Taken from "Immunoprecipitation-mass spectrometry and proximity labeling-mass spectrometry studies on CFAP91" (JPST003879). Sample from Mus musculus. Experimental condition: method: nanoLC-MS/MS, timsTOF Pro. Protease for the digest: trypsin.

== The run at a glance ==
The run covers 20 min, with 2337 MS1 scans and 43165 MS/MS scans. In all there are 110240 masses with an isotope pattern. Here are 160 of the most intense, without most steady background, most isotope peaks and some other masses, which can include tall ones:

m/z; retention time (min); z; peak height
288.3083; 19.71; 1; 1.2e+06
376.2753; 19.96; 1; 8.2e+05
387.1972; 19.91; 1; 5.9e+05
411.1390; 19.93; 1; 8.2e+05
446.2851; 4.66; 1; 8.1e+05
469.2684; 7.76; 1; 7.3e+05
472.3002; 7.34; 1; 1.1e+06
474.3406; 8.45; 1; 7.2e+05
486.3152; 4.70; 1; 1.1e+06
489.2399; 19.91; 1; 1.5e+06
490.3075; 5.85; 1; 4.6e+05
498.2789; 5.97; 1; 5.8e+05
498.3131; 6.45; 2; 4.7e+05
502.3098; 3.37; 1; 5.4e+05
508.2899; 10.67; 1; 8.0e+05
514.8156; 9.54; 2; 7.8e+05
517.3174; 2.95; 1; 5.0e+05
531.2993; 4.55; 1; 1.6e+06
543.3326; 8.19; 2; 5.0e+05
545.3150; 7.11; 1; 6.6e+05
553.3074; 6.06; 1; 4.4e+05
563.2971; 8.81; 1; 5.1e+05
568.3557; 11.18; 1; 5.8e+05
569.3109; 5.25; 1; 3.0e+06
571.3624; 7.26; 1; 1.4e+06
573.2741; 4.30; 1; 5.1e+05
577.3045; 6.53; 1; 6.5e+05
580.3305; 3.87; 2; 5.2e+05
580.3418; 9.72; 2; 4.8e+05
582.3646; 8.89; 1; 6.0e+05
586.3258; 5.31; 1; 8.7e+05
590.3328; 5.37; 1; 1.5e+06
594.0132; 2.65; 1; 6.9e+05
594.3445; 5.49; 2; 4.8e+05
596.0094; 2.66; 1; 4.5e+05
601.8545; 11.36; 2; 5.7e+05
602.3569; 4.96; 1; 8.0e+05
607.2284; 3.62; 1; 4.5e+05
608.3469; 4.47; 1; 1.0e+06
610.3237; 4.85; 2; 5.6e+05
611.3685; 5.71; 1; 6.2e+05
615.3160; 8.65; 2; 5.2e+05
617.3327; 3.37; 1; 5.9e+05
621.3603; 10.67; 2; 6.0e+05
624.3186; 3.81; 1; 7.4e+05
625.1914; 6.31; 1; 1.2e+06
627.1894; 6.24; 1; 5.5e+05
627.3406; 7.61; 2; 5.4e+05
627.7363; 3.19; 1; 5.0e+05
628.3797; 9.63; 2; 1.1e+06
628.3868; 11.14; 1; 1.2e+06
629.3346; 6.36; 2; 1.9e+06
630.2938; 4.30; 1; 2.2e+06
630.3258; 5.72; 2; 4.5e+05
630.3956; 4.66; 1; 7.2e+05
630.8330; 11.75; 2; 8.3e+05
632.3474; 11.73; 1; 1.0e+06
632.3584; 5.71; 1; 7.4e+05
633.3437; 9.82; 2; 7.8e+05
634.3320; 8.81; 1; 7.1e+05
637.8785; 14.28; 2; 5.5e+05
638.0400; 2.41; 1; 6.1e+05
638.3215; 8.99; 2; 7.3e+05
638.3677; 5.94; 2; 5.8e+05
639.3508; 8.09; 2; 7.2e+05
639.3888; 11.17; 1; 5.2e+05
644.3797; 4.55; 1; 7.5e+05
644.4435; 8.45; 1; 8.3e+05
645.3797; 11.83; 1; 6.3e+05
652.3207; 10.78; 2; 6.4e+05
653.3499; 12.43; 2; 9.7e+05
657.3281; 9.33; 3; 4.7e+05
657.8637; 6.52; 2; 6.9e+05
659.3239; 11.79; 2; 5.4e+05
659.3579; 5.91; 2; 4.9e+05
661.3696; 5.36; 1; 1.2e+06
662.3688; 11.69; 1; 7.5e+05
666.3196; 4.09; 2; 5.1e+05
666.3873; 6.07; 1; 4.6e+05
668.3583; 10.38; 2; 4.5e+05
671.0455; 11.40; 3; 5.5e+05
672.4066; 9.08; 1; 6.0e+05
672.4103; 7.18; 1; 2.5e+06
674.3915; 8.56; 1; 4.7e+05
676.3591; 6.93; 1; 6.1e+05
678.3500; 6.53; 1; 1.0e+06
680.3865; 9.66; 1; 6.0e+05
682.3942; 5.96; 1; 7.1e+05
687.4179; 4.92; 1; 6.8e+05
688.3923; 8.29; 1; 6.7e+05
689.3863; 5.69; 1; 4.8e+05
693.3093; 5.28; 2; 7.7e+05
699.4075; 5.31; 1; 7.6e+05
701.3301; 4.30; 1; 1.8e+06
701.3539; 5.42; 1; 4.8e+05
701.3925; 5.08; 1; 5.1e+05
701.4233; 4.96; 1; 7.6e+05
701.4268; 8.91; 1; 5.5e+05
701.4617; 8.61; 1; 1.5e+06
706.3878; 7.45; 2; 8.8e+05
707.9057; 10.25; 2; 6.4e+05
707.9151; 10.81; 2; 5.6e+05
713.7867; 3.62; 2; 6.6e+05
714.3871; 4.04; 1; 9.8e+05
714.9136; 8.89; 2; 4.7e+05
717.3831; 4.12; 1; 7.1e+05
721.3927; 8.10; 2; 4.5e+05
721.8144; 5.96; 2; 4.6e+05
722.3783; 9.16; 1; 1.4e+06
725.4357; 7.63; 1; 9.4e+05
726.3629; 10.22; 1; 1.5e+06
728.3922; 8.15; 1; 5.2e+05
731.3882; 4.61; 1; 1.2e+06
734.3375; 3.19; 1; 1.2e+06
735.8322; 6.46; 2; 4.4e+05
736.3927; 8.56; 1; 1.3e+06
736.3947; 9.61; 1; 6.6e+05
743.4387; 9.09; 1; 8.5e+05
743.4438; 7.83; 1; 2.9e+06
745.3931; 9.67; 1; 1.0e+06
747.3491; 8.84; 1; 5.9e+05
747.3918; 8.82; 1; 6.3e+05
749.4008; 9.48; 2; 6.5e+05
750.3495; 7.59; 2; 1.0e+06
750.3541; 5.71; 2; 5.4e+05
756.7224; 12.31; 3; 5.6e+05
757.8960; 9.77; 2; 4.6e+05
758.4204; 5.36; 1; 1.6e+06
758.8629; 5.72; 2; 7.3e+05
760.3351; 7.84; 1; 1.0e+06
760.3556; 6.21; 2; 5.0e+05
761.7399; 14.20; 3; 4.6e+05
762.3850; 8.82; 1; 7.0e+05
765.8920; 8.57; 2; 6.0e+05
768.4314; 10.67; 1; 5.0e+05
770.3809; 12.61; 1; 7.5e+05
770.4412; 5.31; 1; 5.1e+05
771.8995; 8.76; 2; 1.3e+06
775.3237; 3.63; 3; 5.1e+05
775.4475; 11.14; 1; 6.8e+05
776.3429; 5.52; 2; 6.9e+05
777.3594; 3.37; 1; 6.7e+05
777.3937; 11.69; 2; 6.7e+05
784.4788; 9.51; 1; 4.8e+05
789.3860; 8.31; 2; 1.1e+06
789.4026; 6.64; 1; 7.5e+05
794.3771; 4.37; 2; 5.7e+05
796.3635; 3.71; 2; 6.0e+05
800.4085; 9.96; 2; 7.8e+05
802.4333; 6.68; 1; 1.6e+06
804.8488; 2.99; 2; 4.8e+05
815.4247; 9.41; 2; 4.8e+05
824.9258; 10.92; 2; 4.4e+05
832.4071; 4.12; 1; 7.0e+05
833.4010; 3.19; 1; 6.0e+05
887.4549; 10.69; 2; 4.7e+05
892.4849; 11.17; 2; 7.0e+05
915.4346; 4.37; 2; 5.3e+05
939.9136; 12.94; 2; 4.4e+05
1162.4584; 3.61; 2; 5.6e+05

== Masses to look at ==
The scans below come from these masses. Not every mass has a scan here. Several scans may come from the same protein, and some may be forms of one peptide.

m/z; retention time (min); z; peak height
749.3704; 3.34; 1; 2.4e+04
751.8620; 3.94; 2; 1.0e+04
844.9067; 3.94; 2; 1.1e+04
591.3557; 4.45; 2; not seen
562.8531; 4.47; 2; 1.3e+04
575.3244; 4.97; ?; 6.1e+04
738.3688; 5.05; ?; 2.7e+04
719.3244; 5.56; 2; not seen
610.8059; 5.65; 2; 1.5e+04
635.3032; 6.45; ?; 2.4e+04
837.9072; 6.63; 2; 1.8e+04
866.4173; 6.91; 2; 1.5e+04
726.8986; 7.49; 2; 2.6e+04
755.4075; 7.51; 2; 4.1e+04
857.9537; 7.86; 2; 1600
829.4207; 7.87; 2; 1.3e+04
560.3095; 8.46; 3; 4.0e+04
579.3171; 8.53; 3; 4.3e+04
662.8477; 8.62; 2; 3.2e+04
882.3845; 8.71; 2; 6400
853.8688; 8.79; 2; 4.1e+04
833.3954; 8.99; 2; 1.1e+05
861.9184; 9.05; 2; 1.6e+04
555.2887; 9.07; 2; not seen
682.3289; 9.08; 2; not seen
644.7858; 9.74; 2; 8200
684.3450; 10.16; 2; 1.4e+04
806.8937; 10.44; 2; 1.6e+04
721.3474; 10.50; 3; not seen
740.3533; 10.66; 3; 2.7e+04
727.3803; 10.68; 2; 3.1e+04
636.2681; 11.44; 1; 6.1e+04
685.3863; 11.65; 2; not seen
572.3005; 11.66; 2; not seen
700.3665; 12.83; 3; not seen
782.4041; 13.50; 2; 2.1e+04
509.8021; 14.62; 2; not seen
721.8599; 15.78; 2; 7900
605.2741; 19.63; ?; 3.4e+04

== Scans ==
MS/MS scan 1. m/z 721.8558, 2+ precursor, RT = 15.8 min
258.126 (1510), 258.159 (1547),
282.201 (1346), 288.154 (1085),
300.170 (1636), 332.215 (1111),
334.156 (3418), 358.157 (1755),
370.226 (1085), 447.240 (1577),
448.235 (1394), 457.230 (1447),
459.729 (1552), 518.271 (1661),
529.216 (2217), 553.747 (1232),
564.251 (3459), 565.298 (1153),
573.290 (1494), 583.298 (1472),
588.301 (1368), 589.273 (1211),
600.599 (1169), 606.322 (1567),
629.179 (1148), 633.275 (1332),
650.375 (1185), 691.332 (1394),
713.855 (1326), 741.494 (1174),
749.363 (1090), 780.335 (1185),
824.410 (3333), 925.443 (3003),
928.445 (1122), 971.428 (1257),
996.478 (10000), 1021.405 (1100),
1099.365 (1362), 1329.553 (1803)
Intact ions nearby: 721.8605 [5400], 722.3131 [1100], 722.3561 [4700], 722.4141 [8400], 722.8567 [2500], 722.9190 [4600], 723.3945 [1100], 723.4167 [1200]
Candidates, best first: {"ADFIATFLC(+57.02)QEK": "strong"}
Source protein: ATP-dependent RNA helicase DDX4 (Ddx4, Q61496)
Fragment ions: {"564.251": "y4", "824.410": "y6", "925.443": "y7", "996.478": "y8", "518.271": "b5"}

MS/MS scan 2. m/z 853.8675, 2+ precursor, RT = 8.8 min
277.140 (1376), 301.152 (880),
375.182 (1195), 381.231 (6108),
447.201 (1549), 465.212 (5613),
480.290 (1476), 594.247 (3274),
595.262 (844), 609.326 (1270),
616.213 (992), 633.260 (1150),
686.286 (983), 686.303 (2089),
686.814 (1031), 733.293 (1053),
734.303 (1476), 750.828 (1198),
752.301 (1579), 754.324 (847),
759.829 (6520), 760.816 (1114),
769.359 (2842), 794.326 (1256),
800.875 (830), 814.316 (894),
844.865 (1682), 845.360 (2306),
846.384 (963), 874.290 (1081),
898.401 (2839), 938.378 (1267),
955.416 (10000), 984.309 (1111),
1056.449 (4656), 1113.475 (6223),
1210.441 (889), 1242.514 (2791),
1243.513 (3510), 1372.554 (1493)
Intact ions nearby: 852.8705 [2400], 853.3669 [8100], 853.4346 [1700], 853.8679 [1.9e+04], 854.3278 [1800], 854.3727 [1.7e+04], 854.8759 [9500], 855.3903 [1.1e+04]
Candidates, best first: {"TSFEEGTGEC(+57.02)EVFSK": "very strong"}
Source protein: Heat shock 70 kDa protein 4L (Hspa4l, P48722)
Fragment ions: {"480.290": "y4", "609.326": "y5", "769.359": "y6", "898.401": "y7", "955.416": "y8", "1056.449": "y9", "1113.475": "y10", "1242.514": "y11", "686.286": "y12++", "759.829": "y13++", "594.247": "b5", "752.301": "b7", "938.378": "b9", "750.828": "y13-H2O++", "794.326": "y14-H2O++", "633.260": "b6-H2O", "734.303": "b7-H2O", "844.865": "precursor-H2O++", "845.360": "precursor-NH3++", "1243.513": "y11 M+1"}

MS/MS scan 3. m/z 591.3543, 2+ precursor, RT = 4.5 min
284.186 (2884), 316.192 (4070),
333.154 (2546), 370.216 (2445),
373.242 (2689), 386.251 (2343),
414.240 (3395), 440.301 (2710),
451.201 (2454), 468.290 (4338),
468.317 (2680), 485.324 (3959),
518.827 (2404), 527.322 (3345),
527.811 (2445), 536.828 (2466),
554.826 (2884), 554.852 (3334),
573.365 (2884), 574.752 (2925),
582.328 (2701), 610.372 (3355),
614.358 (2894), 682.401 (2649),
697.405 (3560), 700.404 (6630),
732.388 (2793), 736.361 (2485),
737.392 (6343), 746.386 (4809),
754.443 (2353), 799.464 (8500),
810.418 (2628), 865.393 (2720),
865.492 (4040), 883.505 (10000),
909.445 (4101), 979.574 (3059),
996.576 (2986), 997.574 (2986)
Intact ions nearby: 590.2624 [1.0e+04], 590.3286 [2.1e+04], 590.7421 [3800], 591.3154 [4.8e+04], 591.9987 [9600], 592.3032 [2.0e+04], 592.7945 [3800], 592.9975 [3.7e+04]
Candidates, best first: {"(+57.02)-KLSVSQVVHK": "moderate", "K(+57.02)LSVSQVVHK": "very weak"}
Source protein: Serine protease inhibitor A3K (Serpina3k, P07759)
Fragment ions for the first candidate: {"610.372": "y5", "697.405": "y6", "883.505": "y8", "996.576": "y9", "700.404": "b6", "799.464": "b7", "865.492": "y8-H2O", "979.574": "y9-NH3", "468.290": "b4-NH3", "682.401": "b6-H2O", "414.240": "int. VSQV", "997.574": "y9 M+1"}

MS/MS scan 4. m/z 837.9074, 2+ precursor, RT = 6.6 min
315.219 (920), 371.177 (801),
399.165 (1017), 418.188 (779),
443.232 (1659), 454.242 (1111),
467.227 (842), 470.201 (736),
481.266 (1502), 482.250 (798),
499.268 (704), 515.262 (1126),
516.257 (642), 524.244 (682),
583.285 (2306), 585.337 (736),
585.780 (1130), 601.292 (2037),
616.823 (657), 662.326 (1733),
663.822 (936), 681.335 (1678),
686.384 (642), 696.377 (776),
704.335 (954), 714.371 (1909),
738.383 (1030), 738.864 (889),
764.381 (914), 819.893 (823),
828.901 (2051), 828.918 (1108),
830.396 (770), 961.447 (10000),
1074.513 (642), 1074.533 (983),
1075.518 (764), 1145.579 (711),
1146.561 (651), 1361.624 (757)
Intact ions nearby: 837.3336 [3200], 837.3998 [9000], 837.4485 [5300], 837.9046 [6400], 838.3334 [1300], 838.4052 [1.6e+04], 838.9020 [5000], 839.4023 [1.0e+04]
Candidates, best first: {"EAIESAIGGNAYQHSK": "strong"}
Source protein: Dynein light chain Tctex-type 1 (Dynlt1, P51807)
Fragment ions: {"499.268": "y4", "662.326": "y5", "961.447": "y9", "1074.533": "y10", "1145.579": "y11", "1361.624": "y13", "681.335": "y13++", "601.292": "b6", "714.371": "b7", "830.396": "y7-NH3", "764.381": "y15-H2O++", "583.285": "b6-H2O", "828.901": "precursor-H2O++"}

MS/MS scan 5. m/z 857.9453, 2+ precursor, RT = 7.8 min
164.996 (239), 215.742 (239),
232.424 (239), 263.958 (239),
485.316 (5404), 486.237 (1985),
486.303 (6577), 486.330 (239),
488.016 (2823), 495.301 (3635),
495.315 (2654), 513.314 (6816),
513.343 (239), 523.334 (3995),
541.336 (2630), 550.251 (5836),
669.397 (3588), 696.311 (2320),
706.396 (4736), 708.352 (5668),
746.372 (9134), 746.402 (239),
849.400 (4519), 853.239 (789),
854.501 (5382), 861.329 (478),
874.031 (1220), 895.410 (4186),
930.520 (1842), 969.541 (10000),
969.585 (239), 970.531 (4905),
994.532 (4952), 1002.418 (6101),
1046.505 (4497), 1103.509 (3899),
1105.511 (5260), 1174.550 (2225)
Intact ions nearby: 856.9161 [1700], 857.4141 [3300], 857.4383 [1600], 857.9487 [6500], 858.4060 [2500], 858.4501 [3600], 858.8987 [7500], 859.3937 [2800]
Candidates, best first: {"VTVAGLAGKD(+57.02)PVQC(+57.02)SR": "very weak", "VTVAGLAGK(+57.02)DPVQC(+57.02)SR": "very weak"}
Source protein: Parkinson disease protein 7 homolog (Park7, Q99LX0), if the peptide is right
Fragment ions for the first candidate: {"746.372": "y6", "1046.505": "y8", "1103.509": "y9", "1174.550": "y10", "708.352": "y13++", "541.336": "b6", "669.397": "b8", "969.541": "b10", "523.334": "b6-H2O", "513.343": "a6"}

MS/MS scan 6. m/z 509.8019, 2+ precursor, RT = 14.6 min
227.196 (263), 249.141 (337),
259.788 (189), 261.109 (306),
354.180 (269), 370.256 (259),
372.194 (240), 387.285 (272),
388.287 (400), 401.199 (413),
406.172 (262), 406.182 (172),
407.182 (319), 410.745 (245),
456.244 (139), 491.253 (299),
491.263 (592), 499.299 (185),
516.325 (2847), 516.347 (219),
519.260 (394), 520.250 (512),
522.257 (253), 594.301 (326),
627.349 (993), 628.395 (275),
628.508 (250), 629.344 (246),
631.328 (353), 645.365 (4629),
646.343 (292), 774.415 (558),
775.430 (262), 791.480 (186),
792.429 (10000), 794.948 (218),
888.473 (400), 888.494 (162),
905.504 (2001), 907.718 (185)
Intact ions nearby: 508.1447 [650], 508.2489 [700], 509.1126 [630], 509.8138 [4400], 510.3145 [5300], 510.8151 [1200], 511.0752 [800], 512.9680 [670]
Candidates, best first: {"LLFKASDPK": "weak", "LLFEELVR": "very weak"}
Source protein: E3 ubiquitin-protein ligase RNF180 (Rnf180, Q3U827), if the peptide is right
Fragment ions for the first candidate: {"645.365": "y6", "792.429": "y7", "905.504": "y8", "775.430": "b7", "627.349": "y6-H2O", "774.415": "y7-H2O", "888.473": "y8-NH3"}

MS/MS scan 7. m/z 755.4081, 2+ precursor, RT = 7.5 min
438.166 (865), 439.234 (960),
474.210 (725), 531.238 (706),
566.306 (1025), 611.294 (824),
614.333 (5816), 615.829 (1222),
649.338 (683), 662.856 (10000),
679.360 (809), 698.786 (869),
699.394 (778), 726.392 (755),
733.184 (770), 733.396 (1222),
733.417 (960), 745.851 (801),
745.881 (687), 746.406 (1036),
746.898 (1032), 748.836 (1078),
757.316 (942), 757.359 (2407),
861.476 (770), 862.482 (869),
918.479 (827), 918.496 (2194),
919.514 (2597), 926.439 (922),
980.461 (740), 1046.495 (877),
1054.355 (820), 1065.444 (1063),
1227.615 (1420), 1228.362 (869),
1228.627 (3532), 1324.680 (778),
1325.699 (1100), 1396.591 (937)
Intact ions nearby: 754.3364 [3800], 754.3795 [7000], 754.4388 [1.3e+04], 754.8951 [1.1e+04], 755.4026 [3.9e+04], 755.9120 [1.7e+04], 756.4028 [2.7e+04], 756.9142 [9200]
Candidates, best first: unknown

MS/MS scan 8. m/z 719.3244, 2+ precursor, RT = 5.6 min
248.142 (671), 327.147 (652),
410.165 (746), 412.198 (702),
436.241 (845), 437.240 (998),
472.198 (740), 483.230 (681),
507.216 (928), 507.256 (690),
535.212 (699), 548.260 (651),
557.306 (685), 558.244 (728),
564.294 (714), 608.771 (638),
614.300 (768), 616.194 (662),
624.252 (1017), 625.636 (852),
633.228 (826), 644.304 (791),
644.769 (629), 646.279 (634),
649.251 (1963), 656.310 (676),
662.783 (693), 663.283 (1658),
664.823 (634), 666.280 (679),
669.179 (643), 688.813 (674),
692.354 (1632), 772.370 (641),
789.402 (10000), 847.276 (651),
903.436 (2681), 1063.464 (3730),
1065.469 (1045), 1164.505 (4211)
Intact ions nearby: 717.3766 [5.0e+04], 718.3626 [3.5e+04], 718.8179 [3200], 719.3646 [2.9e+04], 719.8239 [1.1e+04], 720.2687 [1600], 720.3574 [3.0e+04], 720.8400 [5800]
Candidates, best first: {"IC(+57.02)TC(+57.02)NPQQFNR": "very strong"}
Source protein: GI:13385330 (1700010I14Rik, Q7TPG0)
Fragment ions: {"564.294": "y4", "692.354": "y5", "789.402": "y6", "903.436": "y7", "1063.464": "y8", "1164.505": "y9", "662.783": "y10++", "649.251": "b5", "772.370": "y6-NH3"}

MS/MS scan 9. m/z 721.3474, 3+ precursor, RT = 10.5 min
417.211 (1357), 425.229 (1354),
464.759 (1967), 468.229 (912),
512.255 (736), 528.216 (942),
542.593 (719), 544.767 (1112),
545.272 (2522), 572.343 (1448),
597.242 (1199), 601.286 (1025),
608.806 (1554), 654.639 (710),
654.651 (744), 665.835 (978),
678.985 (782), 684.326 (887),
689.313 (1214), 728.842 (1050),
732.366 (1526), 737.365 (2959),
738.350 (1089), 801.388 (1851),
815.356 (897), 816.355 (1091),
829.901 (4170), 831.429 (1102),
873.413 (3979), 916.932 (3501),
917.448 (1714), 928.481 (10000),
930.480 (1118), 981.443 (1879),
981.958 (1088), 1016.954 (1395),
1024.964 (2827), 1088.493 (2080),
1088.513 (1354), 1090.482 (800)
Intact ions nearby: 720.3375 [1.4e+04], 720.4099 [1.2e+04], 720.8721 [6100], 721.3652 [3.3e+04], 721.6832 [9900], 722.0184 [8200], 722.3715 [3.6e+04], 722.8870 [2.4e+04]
Candidates, best first: {"LSESSGQGSIQC(+57.02)PVC(+57.02)LHFR": "very strong"}
Source protein: Ly6/PLAUR domain containing 11 (Lypd11, Q8CFJ5)
Fragment ions: {"732.366": "y5", "831.429": "y6", "928.481": "y7", "1088.513": "y8", "544.767": "y8++", "737.365": "y12++", "801.388": "y13++", "829.901": "y14++", "873.413": "y15++", "916.932": "y16++", "981.443": "y17++", "654.639": "y17+++", "1024.964": "y18++", "689.313": "b7", "728.842": "y12-NH3++", "815.356": "b9-H2O"}

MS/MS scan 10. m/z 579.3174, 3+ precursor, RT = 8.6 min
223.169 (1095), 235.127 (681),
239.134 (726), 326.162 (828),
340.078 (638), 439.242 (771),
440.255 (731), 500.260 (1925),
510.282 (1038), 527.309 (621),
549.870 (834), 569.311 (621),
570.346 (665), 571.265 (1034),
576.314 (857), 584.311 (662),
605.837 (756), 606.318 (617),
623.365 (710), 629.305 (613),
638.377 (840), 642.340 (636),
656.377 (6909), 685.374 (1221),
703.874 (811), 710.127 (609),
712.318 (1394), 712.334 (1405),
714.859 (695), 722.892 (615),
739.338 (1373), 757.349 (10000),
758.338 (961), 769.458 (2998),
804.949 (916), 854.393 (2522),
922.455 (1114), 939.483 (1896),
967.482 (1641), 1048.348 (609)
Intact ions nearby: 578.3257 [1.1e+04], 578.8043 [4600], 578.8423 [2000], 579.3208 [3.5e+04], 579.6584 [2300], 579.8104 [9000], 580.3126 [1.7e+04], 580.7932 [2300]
Candidates, best first: {"(+57.02)-AELRDDPIISTHLAK": "very weak", "AELRDD(+57.02)PIISTHLAK": "very weak", "AELRD(+57.02)DPIISTHLAK": "very weak"}
Source protein: 26S proteasome non-ATPase regulatory subunit 11 (Psmd11, Q8BG32), if the peptide is right
Fragment ions for the first candidate: {"656.377": "y6", "769.458": "y7", "757.349": "b6", "854.393": "b7", "967.482": "b8", "584.311": "b10++", "739.338": "b6-H2O"}

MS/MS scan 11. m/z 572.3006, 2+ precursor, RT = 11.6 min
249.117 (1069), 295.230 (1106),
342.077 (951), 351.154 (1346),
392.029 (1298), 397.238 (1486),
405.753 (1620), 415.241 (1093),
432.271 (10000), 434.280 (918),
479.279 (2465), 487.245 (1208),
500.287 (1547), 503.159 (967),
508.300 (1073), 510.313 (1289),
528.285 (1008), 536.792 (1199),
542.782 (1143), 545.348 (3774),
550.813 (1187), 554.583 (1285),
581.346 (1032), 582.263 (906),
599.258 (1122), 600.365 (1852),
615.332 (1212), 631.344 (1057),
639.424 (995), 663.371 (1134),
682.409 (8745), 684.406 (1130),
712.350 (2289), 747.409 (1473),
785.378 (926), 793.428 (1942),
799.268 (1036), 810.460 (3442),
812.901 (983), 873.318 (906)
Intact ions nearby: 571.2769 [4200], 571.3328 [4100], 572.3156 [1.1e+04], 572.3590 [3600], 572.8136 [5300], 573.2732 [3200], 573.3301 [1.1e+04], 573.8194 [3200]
Candidates, best first: {"ADFQHIGSIR": "strong"}
Source protein: Ly6/PLAUR domain-containing protein 4 (Lypd4, Q8BVP6)
Fragment ions: {"545.348": "y5", "682.409": "y6", "810.460": "y7", "479.279": "y8++", "536.792": "y9++", "599.258": "b5", "712.350": "b6", "415.241": "y4-NH3"}

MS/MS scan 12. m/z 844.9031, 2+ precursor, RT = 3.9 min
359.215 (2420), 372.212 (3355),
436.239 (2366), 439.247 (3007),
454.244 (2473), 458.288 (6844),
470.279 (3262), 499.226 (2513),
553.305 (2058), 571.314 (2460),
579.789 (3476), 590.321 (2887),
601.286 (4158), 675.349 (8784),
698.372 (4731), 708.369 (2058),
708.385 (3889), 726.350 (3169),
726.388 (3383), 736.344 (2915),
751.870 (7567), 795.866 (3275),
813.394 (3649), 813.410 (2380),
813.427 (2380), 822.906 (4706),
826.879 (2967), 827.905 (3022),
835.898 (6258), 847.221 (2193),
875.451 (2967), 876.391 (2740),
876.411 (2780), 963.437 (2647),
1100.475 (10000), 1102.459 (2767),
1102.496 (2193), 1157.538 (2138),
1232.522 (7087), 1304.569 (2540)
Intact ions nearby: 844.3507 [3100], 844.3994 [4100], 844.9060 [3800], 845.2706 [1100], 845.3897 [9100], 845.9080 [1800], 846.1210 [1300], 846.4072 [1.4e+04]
Candidates, best first: {"VSTVTTHSSDSEVPSR": "strong"}
Source protein: Clusterin (Clu, Q06890)
Fragment ions: {"876.411": "y8", "963.437": "y9", "1100.475": "y10", "601.286": "y11++", "751.870": "y14++", "726.388": "b7", "813.410": "b8", "1102.496": "b11", "571.314": "b6-H2O", "708.369": "b7-H2O", "499.226": "b10-H2O++", "835.898": "precursor-H2O++"}

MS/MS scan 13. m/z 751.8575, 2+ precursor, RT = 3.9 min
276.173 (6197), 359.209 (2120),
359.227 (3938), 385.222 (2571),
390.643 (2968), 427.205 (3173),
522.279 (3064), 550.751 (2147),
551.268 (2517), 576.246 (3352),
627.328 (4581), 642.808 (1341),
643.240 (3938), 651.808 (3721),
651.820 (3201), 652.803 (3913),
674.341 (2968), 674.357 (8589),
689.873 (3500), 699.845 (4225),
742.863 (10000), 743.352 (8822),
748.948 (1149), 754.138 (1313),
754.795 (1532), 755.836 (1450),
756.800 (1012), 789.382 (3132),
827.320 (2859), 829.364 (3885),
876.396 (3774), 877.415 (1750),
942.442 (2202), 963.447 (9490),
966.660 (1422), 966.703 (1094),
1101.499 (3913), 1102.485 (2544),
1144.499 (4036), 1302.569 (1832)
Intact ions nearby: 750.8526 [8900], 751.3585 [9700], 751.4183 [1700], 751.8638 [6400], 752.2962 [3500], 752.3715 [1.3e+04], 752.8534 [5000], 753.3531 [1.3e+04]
Candidates, best first: {"TVTTHSSDSEVPSR": "very strong"}
Source protein: Clusterin (Clu, Q06890)
Fragment ions: {"359.209": "y3", "674.341": "y6", "789.382": "y7", "876.396": "y8", "963.447": "y9", "550.751": "y10++", "1302.569": "y12", "651.808": "y12++", "829.364": "b8", "1144.499": "b11", "742.863": "precursor-H2O++", "743.352": "precursor-NH3++"}

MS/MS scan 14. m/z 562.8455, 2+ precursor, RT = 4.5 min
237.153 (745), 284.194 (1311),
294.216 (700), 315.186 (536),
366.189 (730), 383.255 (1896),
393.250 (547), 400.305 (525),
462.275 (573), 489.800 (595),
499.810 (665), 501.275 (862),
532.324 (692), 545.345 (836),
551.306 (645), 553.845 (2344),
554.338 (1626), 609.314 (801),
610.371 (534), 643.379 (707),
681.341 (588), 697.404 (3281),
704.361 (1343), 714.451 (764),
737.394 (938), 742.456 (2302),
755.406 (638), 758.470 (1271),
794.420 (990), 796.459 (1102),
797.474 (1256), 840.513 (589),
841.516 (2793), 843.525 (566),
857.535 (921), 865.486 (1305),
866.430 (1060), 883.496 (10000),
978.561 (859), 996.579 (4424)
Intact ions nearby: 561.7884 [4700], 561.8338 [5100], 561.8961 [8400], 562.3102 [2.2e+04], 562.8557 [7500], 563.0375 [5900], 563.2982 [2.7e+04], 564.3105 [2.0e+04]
Candidates, best first: {"KLSVSQVVHK": "very strong"}
Source protein: Serine protease inhibitor A3K (Serpina3k, P07759)
Fragment ions: {"610.371": "y5", "697.404": "y6", "796.459": "y7", "883.496": "y8", "996.579": "y9", "643.379": "b6", "742.456": "b7", "841.516": "b8", "978.561": "b9", "865.486": "y8-H2O", "714.451": "a7", "553.845": "precursor-H2O++", "554.338": "precursor-NH3++"}

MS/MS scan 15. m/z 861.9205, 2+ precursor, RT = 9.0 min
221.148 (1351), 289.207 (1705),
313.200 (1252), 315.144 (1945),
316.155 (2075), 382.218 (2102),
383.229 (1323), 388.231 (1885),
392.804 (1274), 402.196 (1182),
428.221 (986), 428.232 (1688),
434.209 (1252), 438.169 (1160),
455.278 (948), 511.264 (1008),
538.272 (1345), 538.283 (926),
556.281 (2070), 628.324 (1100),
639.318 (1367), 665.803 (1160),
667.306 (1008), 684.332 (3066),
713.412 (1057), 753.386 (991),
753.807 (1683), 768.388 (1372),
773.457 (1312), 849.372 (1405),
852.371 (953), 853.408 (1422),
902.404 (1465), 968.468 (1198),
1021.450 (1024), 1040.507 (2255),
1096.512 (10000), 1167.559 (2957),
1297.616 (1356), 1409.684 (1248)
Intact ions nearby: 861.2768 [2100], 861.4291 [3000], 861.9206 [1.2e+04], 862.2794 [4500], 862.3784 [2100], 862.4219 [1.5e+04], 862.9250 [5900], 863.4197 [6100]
Candidates, best first: {"(+57.02)-ADALQAGASQFETSAAK": "very weak"}
Source protein: Vesicle-associated membrane protein 3 (Vamp3, P63024) (or a close relative), if the peptide is right
Fragment ions: {"753.386": "y7", "968.468": "y9", "1096.512": "y11", "1167.559": "y12", "428.221": "b4", "556.281": "b5", "684.332": "b7", "639.318": "y13-H2O++", "538.272": "b5-H2O", "667.306": "b7-NH3", "853.408": "precursor-NH3++"}

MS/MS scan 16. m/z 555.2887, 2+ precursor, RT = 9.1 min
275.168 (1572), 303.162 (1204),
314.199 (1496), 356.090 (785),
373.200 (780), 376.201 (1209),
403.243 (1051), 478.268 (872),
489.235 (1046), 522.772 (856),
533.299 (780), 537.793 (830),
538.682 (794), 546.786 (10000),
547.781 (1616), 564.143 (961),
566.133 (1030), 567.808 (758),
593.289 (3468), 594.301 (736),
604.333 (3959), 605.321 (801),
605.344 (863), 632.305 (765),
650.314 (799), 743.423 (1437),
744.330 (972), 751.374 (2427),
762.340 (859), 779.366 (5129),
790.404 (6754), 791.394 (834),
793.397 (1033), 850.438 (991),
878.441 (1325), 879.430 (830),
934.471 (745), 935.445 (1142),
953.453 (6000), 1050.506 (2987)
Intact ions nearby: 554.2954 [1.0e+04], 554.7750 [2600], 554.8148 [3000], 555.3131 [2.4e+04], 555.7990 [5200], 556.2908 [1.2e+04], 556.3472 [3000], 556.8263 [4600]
Candidates, best first: {"RYWSWVGR": "very strong"}
Source protein: Probable threonine protease PRSS50 (Prss50, Q8BLH5)
Fragment ions: {"604.333": "y5", "790.404": "y6", "953.453": "y7", "593.289": "b4", "779.366": "b5", "878.441": "b6", "935.445": "b7", "489.235": "b3-NH3", "762.340": "b5-NH3", "478.268": "a3", "751.374": "a5", "850.438": "a6", "546.786": "precursor-NH3++"}

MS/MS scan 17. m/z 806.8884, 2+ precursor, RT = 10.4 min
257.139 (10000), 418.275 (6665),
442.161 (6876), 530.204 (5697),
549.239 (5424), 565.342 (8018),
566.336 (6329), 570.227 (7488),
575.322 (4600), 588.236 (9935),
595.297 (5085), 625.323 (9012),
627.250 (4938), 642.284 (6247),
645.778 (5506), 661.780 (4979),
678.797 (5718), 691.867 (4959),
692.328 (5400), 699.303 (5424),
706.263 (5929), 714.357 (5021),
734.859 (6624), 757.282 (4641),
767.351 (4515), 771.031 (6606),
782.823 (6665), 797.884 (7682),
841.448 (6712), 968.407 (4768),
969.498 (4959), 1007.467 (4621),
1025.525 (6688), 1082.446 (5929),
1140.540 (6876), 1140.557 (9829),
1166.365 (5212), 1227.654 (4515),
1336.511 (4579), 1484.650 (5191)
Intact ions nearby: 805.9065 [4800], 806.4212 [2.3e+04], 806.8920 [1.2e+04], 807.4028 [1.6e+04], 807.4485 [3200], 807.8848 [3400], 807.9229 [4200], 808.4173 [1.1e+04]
Candidates, best first: {"(+57.02)-AGAESDGQFQFTGIK": "very weak", "AGAE(+57.02)SDGQFQFTGIK": "very weak"}
Source protein: ATP synthase F(0) complex subunit k, mitochondrial (Atp5mk, Q78IK2), if the peptide is right
Fragment ions for the first candidate: {"418.275": "y4", "565.342": "y5", "1025.525": "y9", "1140.557": "y10", "714.357": "y13++", "588.236": "b6", "570.227": "b6-H2O", "627.250": "b7-H2O", "797.884": "precursor-H2O++"}

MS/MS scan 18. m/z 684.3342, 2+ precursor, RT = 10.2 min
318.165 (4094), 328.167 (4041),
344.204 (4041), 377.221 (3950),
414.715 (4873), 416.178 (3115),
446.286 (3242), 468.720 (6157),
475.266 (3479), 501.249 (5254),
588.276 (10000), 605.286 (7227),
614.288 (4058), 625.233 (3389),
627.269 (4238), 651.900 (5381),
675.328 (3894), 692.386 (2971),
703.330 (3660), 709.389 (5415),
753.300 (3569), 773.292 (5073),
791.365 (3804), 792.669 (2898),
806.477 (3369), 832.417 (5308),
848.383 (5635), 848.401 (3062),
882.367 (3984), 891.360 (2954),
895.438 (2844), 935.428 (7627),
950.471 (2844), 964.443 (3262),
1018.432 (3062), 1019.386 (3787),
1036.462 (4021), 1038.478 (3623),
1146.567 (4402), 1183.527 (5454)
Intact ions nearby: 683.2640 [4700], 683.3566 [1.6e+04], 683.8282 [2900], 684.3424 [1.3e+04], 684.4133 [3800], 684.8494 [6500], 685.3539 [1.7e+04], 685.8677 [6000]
Candidates, best first: {"ALFTSGWNNTEK": "very strong"}
Source protein: Kelch-like protein 10 (Klhl10, Q9D5V2)
Fragment ions: {"605.286": "y5", "791.365": "y6", "848.383": "y7", "935.428": "y8", "1036.462": "y9", "1183.527": "y10", "416.178": "y7-NH3++", "675.328": "precursor-H2O++"}

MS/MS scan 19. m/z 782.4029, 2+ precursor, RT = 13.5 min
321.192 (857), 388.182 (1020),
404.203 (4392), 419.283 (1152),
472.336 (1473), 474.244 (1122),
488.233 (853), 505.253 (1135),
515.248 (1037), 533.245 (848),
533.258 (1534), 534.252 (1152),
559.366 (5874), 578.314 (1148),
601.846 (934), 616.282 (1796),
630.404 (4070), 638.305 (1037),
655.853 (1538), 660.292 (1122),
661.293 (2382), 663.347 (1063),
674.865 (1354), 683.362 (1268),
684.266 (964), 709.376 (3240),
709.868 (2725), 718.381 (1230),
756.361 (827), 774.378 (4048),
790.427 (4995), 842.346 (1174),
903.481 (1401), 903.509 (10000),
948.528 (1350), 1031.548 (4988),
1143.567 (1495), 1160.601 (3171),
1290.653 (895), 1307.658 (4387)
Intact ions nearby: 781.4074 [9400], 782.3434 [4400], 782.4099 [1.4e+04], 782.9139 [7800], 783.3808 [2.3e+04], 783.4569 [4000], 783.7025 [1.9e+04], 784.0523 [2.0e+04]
Candidates, best first: {"(+57.02)-AQFEQLC(+57.02)ASLLAR": "strong"}
Source protein: Heat shock 70 kDa protein 4L (Hspa4l, P48722)
Fragment ions: {"559.366": "y5", "630.404": "y6", "790.427": "y7", "903.509": "y8", "1031.548": "y9", "1160.601": "y10", "1307.658": "y11", "718.381": "y12++", "533.245": "b4", "661.293": "b5", "774.378": "b6", "1143.567": "y10-NH3", "1290.653": "y11-NH3", "709.376": "y12-H2O++", "709.868": "y12-NH3++", "756.361": "b6-H2O"}

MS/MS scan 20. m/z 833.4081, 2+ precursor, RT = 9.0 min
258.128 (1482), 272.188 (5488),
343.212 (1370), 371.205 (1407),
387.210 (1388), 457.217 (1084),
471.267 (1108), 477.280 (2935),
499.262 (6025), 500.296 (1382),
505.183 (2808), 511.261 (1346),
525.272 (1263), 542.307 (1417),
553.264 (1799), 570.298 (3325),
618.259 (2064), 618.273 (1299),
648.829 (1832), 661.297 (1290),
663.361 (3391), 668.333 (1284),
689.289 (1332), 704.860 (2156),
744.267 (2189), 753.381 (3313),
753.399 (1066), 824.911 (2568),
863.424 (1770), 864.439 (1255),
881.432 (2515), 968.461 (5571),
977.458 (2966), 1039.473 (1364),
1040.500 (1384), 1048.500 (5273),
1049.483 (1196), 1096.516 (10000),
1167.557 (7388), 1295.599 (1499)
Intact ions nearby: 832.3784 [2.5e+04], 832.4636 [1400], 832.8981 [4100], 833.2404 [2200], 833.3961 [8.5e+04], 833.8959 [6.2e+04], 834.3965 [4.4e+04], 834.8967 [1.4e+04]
Candidates, best first: {"ADALQAGASQFETSAAK": "strong"}
Source protein: Vesicle-associated membrane protein 3 (Vamp3, P63024) (or a close relative)
Fragment ions: {"753.381": "y7", "881.432": "y8", "968.461": "y9", "1096.516": "y11", "1167.557": "y12", "1295.599": "y13", "704.860": "y14++", "570.298": "b6", "863.424": "y8-H2O", "511.261": "y10-H2O++", "553.264": "b6-NH3"}

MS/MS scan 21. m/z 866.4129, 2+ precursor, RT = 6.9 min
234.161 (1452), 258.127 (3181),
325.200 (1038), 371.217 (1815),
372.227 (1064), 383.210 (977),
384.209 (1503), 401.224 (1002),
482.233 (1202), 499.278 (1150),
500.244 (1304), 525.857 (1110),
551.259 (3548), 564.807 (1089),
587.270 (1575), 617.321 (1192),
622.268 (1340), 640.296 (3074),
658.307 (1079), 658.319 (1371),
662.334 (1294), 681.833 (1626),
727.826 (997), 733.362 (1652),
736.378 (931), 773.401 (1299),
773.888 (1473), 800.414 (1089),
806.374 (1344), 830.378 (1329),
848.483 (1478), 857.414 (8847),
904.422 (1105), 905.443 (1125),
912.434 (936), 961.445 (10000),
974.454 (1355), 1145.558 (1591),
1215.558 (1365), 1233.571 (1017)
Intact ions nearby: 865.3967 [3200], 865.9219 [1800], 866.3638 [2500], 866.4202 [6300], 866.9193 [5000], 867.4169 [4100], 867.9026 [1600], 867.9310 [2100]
Relative to scan 4, this peptide measures about 57.01 Da heavier. Shared peaks include that scan's y5, y9 and y11. Moved by the same mass: that scan's b6 to 658.307.
Candidates, best first: {"(+57.02)-EAIESAIGGNAYQHSK": "moderate", "E(+57.02)AIESAIGGNAYQHSK": "very weak"}
Source protein: Dynein light chain Tctex-type 1 (Dynlt1, P51807)
Fragment ions for the first candidate: {"662.334": "y5", "733.362": "y6", "904.422": "y8", "961.445": "y9", "1145.558": "y11", "773.401": "y15++", "500.244": "b4", "587.270": "b5", "658.307": "b6", "1233.571": "b12", "830.378": "y7-NH3", "482.233": "b4-H2O", "640.296": "b6-H2O", "1215.558": "b12-H2O", "857.414": "precursor-H2O++"}

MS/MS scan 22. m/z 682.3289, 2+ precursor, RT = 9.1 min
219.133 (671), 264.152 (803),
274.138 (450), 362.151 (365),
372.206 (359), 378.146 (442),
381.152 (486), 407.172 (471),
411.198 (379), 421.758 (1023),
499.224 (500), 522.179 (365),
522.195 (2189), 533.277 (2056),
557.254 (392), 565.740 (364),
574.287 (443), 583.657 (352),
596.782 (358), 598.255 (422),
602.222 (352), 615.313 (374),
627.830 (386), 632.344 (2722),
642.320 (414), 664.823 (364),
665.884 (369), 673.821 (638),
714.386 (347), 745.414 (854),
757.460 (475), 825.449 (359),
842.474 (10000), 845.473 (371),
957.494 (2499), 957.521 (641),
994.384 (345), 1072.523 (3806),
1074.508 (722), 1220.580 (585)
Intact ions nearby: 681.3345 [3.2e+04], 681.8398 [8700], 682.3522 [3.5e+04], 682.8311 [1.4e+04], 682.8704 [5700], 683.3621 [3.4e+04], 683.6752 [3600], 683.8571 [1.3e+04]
Candidates, best first: {"(+57.02)-SFDDPIVQTER": "moderate"}
Source protein: Heat shock 70 kDa protein 4L (Hspa4l, P48722), if the peptide is right
Fragment ions: {"533.277": "y4", "632.344": "y5", "745.414": "y6", "842.474": "y7", "957.494": "y8", "1072.523": "y9", "522.179": "b4", "615.313": "y5-NH3", "825.449": "y7-NH3", "673.821": "precursor-NH3++"}

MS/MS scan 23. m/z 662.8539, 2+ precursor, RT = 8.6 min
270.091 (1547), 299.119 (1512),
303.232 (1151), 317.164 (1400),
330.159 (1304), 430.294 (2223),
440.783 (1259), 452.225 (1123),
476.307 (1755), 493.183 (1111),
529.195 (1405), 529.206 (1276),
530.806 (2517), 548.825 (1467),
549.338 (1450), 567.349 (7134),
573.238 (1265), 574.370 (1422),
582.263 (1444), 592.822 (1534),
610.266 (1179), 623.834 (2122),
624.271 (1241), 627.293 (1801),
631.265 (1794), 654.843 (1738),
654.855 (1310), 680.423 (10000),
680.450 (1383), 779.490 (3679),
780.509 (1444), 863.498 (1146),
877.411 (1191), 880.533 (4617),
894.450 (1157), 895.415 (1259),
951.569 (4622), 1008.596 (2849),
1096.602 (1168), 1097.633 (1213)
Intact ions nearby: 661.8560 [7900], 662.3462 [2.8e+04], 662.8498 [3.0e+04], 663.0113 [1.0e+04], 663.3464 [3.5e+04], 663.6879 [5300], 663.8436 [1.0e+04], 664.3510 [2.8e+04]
Candidates, best first: {"DNSGATVLHLAAR": "very strong"}
Source protein: Espin (Espn, Q9ET47)
Fragment ions: {"680.423": "y6", "779.490": "y7", "880.533": "y8", "951.569": "y9", "1008.596": "y10", "895.415": "b9", "863.498": "y8-NH3", "529.195": "b6-NH3", "877.411": "b9-H2O"}

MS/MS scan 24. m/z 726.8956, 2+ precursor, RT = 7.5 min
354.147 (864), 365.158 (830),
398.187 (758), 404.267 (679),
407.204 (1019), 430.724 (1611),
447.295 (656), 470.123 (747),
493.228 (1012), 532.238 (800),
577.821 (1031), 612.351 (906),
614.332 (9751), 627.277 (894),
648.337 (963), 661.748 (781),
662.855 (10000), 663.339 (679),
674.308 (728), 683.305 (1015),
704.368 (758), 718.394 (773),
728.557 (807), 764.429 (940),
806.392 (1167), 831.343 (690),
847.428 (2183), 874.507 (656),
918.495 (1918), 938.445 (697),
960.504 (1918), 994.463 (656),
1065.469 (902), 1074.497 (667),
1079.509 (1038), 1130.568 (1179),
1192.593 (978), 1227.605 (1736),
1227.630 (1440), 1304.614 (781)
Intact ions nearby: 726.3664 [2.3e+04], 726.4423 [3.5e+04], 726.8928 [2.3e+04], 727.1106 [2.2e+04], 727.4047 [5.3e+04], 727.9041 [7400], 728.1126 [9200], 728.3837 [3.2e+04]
Candidates, best first: {"KPPPDGPYVEVVR": "strong"}
Source protein: Glutathione S-transferase A4 (Gsta4, P24472)
Fragment ions: {"764.429": "y6", "918.495": "y8", "1130.568": "y10", "1227.630": "y11", "614.332": "y11++", "662.855": "y12++", "718.394": "precursor-NH3++", "627.277": "int. PPDGPY"}

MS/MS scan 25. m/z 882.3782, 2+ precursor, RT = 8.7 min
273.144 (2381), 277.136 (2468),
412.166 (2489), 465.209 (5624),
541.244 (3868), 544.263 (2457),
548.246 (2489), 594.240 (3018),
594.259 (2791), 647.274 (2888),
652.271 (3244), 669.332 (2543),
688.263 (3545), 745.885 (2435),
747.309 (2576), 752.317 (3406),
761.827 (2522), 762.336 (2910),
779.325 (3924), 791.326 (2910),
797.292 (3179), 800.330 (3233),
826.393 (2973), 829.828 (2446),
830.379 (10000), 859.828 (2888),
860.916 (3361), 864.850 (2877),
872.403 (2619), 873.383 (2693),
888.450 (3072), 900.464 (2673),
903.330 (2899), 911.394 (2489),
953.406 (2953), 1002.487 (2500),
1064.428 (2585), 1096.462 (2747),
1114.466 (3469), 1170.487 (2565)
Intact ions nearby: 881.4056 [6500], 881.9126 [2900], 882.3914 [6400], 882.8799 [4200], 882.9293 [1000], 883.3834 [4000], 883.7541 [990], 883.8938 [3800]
Candidates, best first: not identified

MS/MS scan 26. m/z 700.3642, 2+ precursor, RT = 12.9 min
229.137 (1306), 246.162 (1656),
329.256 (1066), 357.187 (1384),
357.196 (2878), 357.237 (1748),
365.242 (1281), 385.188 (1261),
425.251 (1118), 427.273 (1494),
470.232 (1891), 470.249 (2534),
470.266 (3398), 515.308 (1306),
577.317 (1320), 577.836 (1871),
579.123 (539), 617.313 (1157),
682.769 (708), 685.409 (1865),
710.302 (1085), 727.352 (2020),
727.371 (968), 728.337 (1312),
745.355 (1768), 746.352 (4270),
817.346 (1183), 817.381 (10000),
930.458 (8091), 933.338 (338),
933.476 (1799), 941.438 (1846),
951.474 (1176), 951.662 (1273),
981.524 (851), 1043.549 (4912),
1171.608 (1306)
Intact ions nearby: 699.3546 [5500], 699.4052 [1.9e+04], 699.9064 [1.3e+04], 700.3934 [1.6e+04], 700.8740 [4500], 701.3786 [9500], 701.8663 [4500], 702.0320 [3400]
Candidates, best first: {"DLQILAEFH(+57.02)EK": "weak", "DLQILAEFHE(+57.02)K": "very weak"}
Source protein: Serine protease inhibitor A3K (Serpina3k, P07759) (or a close relative), if the peptide is right
Fragment ions for the first candidate: {"470.232": "y3", "617.313": "y4", "746.352": "y5", "817.381": "y6", "930.458": "y7", "1043.549": "y8", "1171.608": "y9", "470.266": "b4", "728.337": "y5-H2O"}

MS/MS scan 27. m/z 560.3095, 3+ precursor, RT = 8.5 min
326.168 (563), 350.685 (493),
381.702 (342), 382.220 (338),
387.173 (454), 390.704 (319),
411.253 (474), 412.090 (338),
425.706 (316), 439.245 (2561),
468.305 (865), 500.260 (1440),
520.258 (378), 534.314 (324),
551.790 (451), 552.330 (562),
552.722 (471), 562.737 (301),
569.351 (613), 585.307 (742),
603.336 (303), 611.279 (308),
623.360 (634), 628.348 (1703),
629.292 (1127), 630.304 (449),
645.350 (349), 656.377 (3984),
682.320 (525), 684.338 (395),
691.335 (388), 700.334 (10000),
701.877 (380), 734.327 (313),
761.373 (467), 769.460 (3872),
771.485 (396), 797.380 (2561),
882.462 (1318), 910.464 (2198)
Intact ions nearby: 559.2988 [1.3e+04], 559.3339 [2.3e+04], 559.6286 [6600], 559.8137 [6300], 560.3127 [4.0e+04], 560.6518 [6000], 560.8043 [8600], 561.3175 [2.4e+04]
Candidates, best first: {"AELRDDPIISTHLAK": "strong"}
Source protein: 26S proteasome non-ATPase regulatory subunit 11 (Psmd11, Q8BG32)
Fragment ions: {"468.305": "y4", "569.351": "y5", "656.377": "y6", "769.460": "y7", "585.307": "b5", "700.334": "b6", "797.380": "b7", "910.464": "b8", "682.320": "b6-H2O"}

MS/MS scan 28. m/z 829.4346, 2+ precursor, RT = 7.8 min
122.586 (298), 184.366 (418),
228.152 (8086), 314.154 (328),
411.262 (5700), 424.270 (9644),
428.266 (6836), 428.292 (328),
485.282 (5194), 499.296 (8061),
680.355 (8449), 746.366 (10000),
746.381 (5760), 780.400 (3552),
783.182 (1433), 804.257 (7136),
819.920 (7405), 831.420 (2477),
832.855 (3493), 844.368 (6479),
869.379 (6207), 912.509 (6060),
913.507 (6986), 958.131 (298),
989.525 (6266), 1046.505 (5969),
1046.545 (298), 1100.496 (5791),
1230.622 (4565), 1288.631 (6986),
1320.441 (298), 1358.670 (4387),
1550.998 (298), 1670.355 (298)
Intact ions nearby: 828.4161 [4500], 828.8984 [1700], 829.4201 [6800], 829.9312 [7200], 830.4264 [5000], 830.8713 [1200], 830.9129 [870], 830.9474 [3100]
Candidates, best first: {"VTVAGLAGKDPVQC(+57.02)SR": "strong"}
Source protein: Parkinson disease protein 7 homolog (Park7, Q99LX0)
Fragment ions: {"746.366": "y6", "1046.505": "y9", "1230.622": "y11", "1358.670": "y13", "912.509": "b10", "844.368": "y7-NH3", "1100.496": "y10-NH3", "913.507": "b10 M+1"}

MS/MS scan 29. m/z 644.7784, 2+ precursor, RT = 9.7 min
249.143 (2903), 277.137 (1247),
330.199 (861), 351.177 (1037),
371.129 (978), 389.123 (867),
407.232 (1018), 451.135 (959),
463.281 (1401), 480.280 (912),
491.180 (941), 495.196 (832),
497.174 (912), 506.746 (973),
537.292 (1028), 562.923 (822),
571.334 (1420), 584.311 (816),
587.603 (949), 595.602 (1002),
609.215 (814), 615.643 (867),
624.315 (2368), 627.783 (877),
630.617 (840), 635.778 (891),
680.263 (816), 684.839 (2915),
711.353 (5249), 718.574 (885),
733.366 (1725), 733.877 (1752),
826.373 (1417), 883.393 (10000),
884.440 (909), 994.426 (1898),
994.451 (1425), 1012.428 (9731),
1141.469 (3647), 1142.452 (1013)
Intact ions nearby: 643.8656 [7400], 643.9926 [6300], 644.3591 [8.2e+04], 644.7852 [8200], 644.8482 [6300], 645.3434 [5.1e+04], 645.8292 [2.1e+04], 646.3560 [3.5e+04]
Candidates, best first: {"FEEGDSSGFWK": "very strong"}
Source protein: ATP-dependent RNA helicase DDX4 (Ddx4, Q61496)
Fragment ions: {"537.292": "y4", "624.315": "y5", "711.353": "y6", "826.373": "y7", "883.393": "y8", "1012.428": "y9", "1141.469": "y10", "1142.452": "b10", "994.426": "y9-H2O", "635.778": "precursor-H2O++"}

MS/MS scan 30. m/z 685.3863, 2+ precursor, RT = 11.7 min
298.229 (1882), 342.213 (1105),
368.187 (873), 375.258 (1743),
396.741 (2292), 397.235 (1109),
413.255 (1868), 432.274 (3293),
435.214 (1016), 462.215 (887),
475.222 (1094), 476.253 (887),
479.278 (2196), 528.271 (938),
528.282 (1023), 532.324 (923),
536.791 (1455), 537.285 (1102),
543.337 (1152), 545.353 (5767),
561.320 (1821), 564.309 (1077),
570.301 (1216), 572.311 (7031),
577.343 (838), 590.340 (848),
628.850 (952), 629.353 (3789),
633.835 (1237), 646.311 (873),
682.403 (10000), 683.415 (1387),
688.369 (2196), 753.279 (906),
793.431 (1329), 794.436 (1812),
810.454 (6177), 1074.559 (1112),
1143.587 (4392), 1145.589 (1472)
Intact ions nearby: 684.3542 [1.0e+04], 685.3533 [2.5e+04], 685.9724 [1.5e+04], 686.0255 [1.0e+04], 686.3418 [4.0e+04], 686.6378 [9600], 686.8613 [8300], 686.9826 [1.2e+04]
Against scan 11, the neutral mass is about 226.17 Da heavier. Recurring here: scan 11's y6, y7 and y9++.
Candidates, best first: {"LLADFQHIGSIR": "strong"}
Source protein: Ly6/PLAUR domain-containing protein 4 (Lypd4, Q8BVP6)
Fragment ions: {"682.403": "y6", "810.454": "y7", "536.791": "y9++", "1143.587": "y10", "628.850": "y11++", "688.369": "b6", "793.431": "y7-NH3", "528.271": "y9-NH3++"}

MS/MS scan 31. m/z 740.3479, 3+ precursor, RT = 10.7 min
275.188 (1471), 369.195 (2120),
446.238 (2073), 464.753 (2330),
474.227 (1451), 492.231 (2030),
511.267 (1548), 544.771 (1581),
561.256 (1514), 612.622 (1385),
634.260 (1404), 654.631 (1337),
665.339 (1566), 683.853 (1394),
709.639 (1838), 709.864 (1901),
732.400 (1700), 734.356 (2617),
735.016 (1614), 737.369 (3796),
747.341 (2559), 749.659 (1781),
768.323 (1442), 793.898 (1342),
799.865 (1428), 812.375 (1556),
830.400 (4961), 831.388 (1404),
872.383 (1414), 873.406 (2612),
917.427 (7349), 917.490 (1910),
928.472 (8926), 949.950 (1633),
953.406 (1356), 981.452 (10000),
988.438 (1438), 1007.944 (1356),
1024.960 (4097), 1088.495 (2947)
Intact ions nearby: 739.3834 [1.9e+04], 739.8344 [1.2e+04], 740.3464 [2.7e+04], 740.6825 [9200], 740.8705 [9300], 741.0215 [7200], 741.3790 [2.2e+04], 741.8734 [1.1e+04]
Candidates, best first: {"(+57.02)-LSESSGQGSIQC(+57.02)PVC(+57.02)LHFR": "very weak"}
Source protein: Ly6/PLAUR domain containing 11 (Lypd11, Q8CFJ5), if the peptide is right
Fragment ions: {"928.472": "y7", "464.753": "y7++", "1088.495": "y8", "544.771": "y8++", "665.339": "y10++", "737.369": "y12++", "873.406": "y15++", "981.452": "y17++", "1024.960": "y18++", "474.227": "b4", "561.256": "b5", "872.383": "b9-H2O", "734.356": "precursor-H2O+++"}

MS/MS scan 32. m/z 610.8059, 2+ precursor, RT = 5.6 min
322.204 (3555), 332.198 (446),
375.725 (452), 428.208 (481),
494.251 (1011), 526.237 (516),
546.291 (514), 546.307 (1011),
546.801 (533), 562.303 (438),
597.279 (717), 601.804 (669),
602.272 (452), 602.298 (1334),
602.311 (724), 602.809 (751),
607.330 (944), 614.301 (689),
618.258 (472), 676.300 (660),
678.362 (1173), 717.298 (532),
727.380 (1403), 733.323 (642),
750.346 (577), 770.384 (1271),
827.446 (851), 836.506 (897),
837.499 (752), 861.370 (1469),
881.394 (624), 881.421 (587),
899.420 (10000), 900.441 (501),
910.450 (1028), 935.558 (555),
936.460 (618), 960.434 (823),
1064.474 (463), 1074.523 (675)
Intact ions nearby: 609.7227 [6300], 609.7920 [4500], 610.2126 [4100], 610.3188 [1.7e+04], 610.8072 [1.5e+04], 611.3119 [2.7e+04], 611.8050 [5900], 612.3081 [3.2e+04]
Candidates, best first: {"EREQALGDFR": "very strong"}
Source protein: ATP-dependent RNA helicase DDX4 (Ddx4, Q61496)
Fragment ions: {"494.251": "y4", "607.330": "y5", "678.362": "y6", "546.291": "y9++", "614.301": "b5", "727.380": "b6", "899.420": "b8", "1074.523": "y9-NH3", "526.237": "b4-NH3", "597.279": "b5-NH3", "881.421": "b8-H2O", "601.804": "precursor-H2O++", "602.298": "precursor-NH3++", "602.311": "precursor-H2O++ M+1", "602.809": "precursor-H2O++ M+2"}

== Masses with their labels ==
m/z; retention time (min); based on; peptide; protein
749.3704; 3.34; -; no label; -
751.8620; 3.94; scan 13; TVTTHSSDSEVPSR; Clu
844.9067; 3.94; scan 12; VSTVTTHSSDSEVPSR; Clu
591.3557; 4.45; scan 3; (+57.02)-KLSVSQVVHK (site uncertain); Serpina3k
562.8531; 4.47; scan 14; KLSVSQVVHK; Serpina3k
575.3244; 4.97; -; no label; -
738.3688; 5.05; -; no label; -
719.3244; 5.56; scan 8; IC(+57.02)TC(+57.02)NPQQFNR; GI:13385330 (Q7TPG0)
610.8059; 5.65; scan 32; EREQALGDFR; Ddx4
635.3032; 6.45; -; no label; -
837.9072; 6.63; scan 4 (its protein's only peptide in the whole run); EAIESAIGGNAYQHSK; Dynlt1 (rests on one peptide)
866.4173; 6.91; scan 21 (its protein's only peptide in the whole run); (+57.02)-EAIESAIGGNAYQHSK (site uncertain); Dynlt1 (rests on one peptide)
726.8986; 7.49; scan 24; KPPPDGPYVEVVR; Gsta4
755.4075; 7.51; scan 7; no label; -
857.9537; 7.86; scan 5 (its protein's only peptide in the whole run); VTVAGLAGKD(+57.02)PVQC(+57.02)SR (only a guess); Park7, if the peptide is right (rests on one peptide)
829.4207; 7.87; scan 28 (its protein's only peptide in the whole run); VTVAGLAGKDPVQC(+57.02)SR; Park7 (rests on one peptide)
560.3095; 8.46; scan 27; AELRDDPIISTHLAK; Psmd11
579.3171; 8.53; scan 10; (+57.02)-AELRDDPIISTHLAK (only a guess); Psmd11, if the peptide is right
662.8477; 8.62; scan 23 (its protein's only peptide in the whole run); DNSGATVLHLAAR; Espn (rests on one peptide)
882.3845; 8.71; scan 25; no label; -
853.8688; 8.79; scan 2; TSFEEGTGEC(+57.02)EVFSK; Hspa4l
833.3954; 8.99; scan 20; ADALQAGASQFETSAAK; Vamp3 (or a close relative)
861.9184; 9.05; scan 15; (+57.02)-ADALQAGASQFETSAAK (only a guess); Vamp3 (or a close relative), if the peptide is right
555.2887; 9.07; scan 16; RYWSWVGR; Prss50
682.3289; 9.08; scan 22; (+57.02)-SFDDPIVQTER (uncertain); Hspa4l, if the peptide is right
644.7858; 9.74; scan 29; FEEGDSSGFWK; Ddx4
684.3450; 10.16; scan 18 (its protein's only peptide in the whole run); ALFTSGWNNTEK; Klhl10 (rests on one peptide)
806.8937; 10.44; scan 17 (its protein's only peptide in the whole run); (+57.02)-AGAESDGQFQFTGIK (only a guess); Atp5mk, if the peptide is right (rests on one peptide)
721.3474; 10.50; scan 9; LSESSGQGSIQC(+57.02)PVC(+57.02)LHFR; Lypd11
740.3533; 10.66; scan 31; (+57.02)-LSESSGQGSIQC(+57.02)PVC(+57.02)LHFR (only a guess); Lypd11, if the peptide is right
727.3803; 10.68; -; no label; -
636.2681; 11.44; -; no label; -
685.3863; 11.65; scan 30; LLADFQHIGSIR; Lypd4
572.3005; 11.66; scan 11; ADFQHIGSIR; Lypd4
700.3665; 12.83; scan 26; DLQILAEFH(+57.02)EK (uncertain); Serpina3k (or a close relative), if the peptide is right
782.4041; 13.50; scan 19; (+57.02)-AQFEQLC(+57.02)ASLLAR; Hspa4l
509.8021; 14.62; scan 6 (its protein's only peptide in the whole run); LLFKASDPK (uncertain); Rnf180, if the peptide is right (rests on one peptide)
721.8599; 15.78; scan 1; ADFIATFLC(+57.02)QEK; Ddx4
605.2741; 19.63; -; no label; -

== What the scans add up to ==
- Scans 1, 29 and 32: 3 peptides of ATP-dependent RNA helicase DDX4 (Ddx4, Q61496). These scans cover residues 76-86, 526-537 and 551-560 of its 702 residues.
- Scans 2 and 19: 2 peptides of Heat shock 70 kDa protein 4L (Hspa4l, P48722). These scans cover residues 304-316 and 408-422 of its 838 residues. Scan 22 may belong here too.
- Scans 11 and 30: 2 peptides of Ly6/PLAUR domain-containing protein 4 (Lypd4, Q8BVP6). These scans cover residues 198-209 of its 246 residues.
- Scans 12 and 13: 2 peptides of Clusterin (Clu, Q06890). These scans cover residues 385-400 of its 448 residues.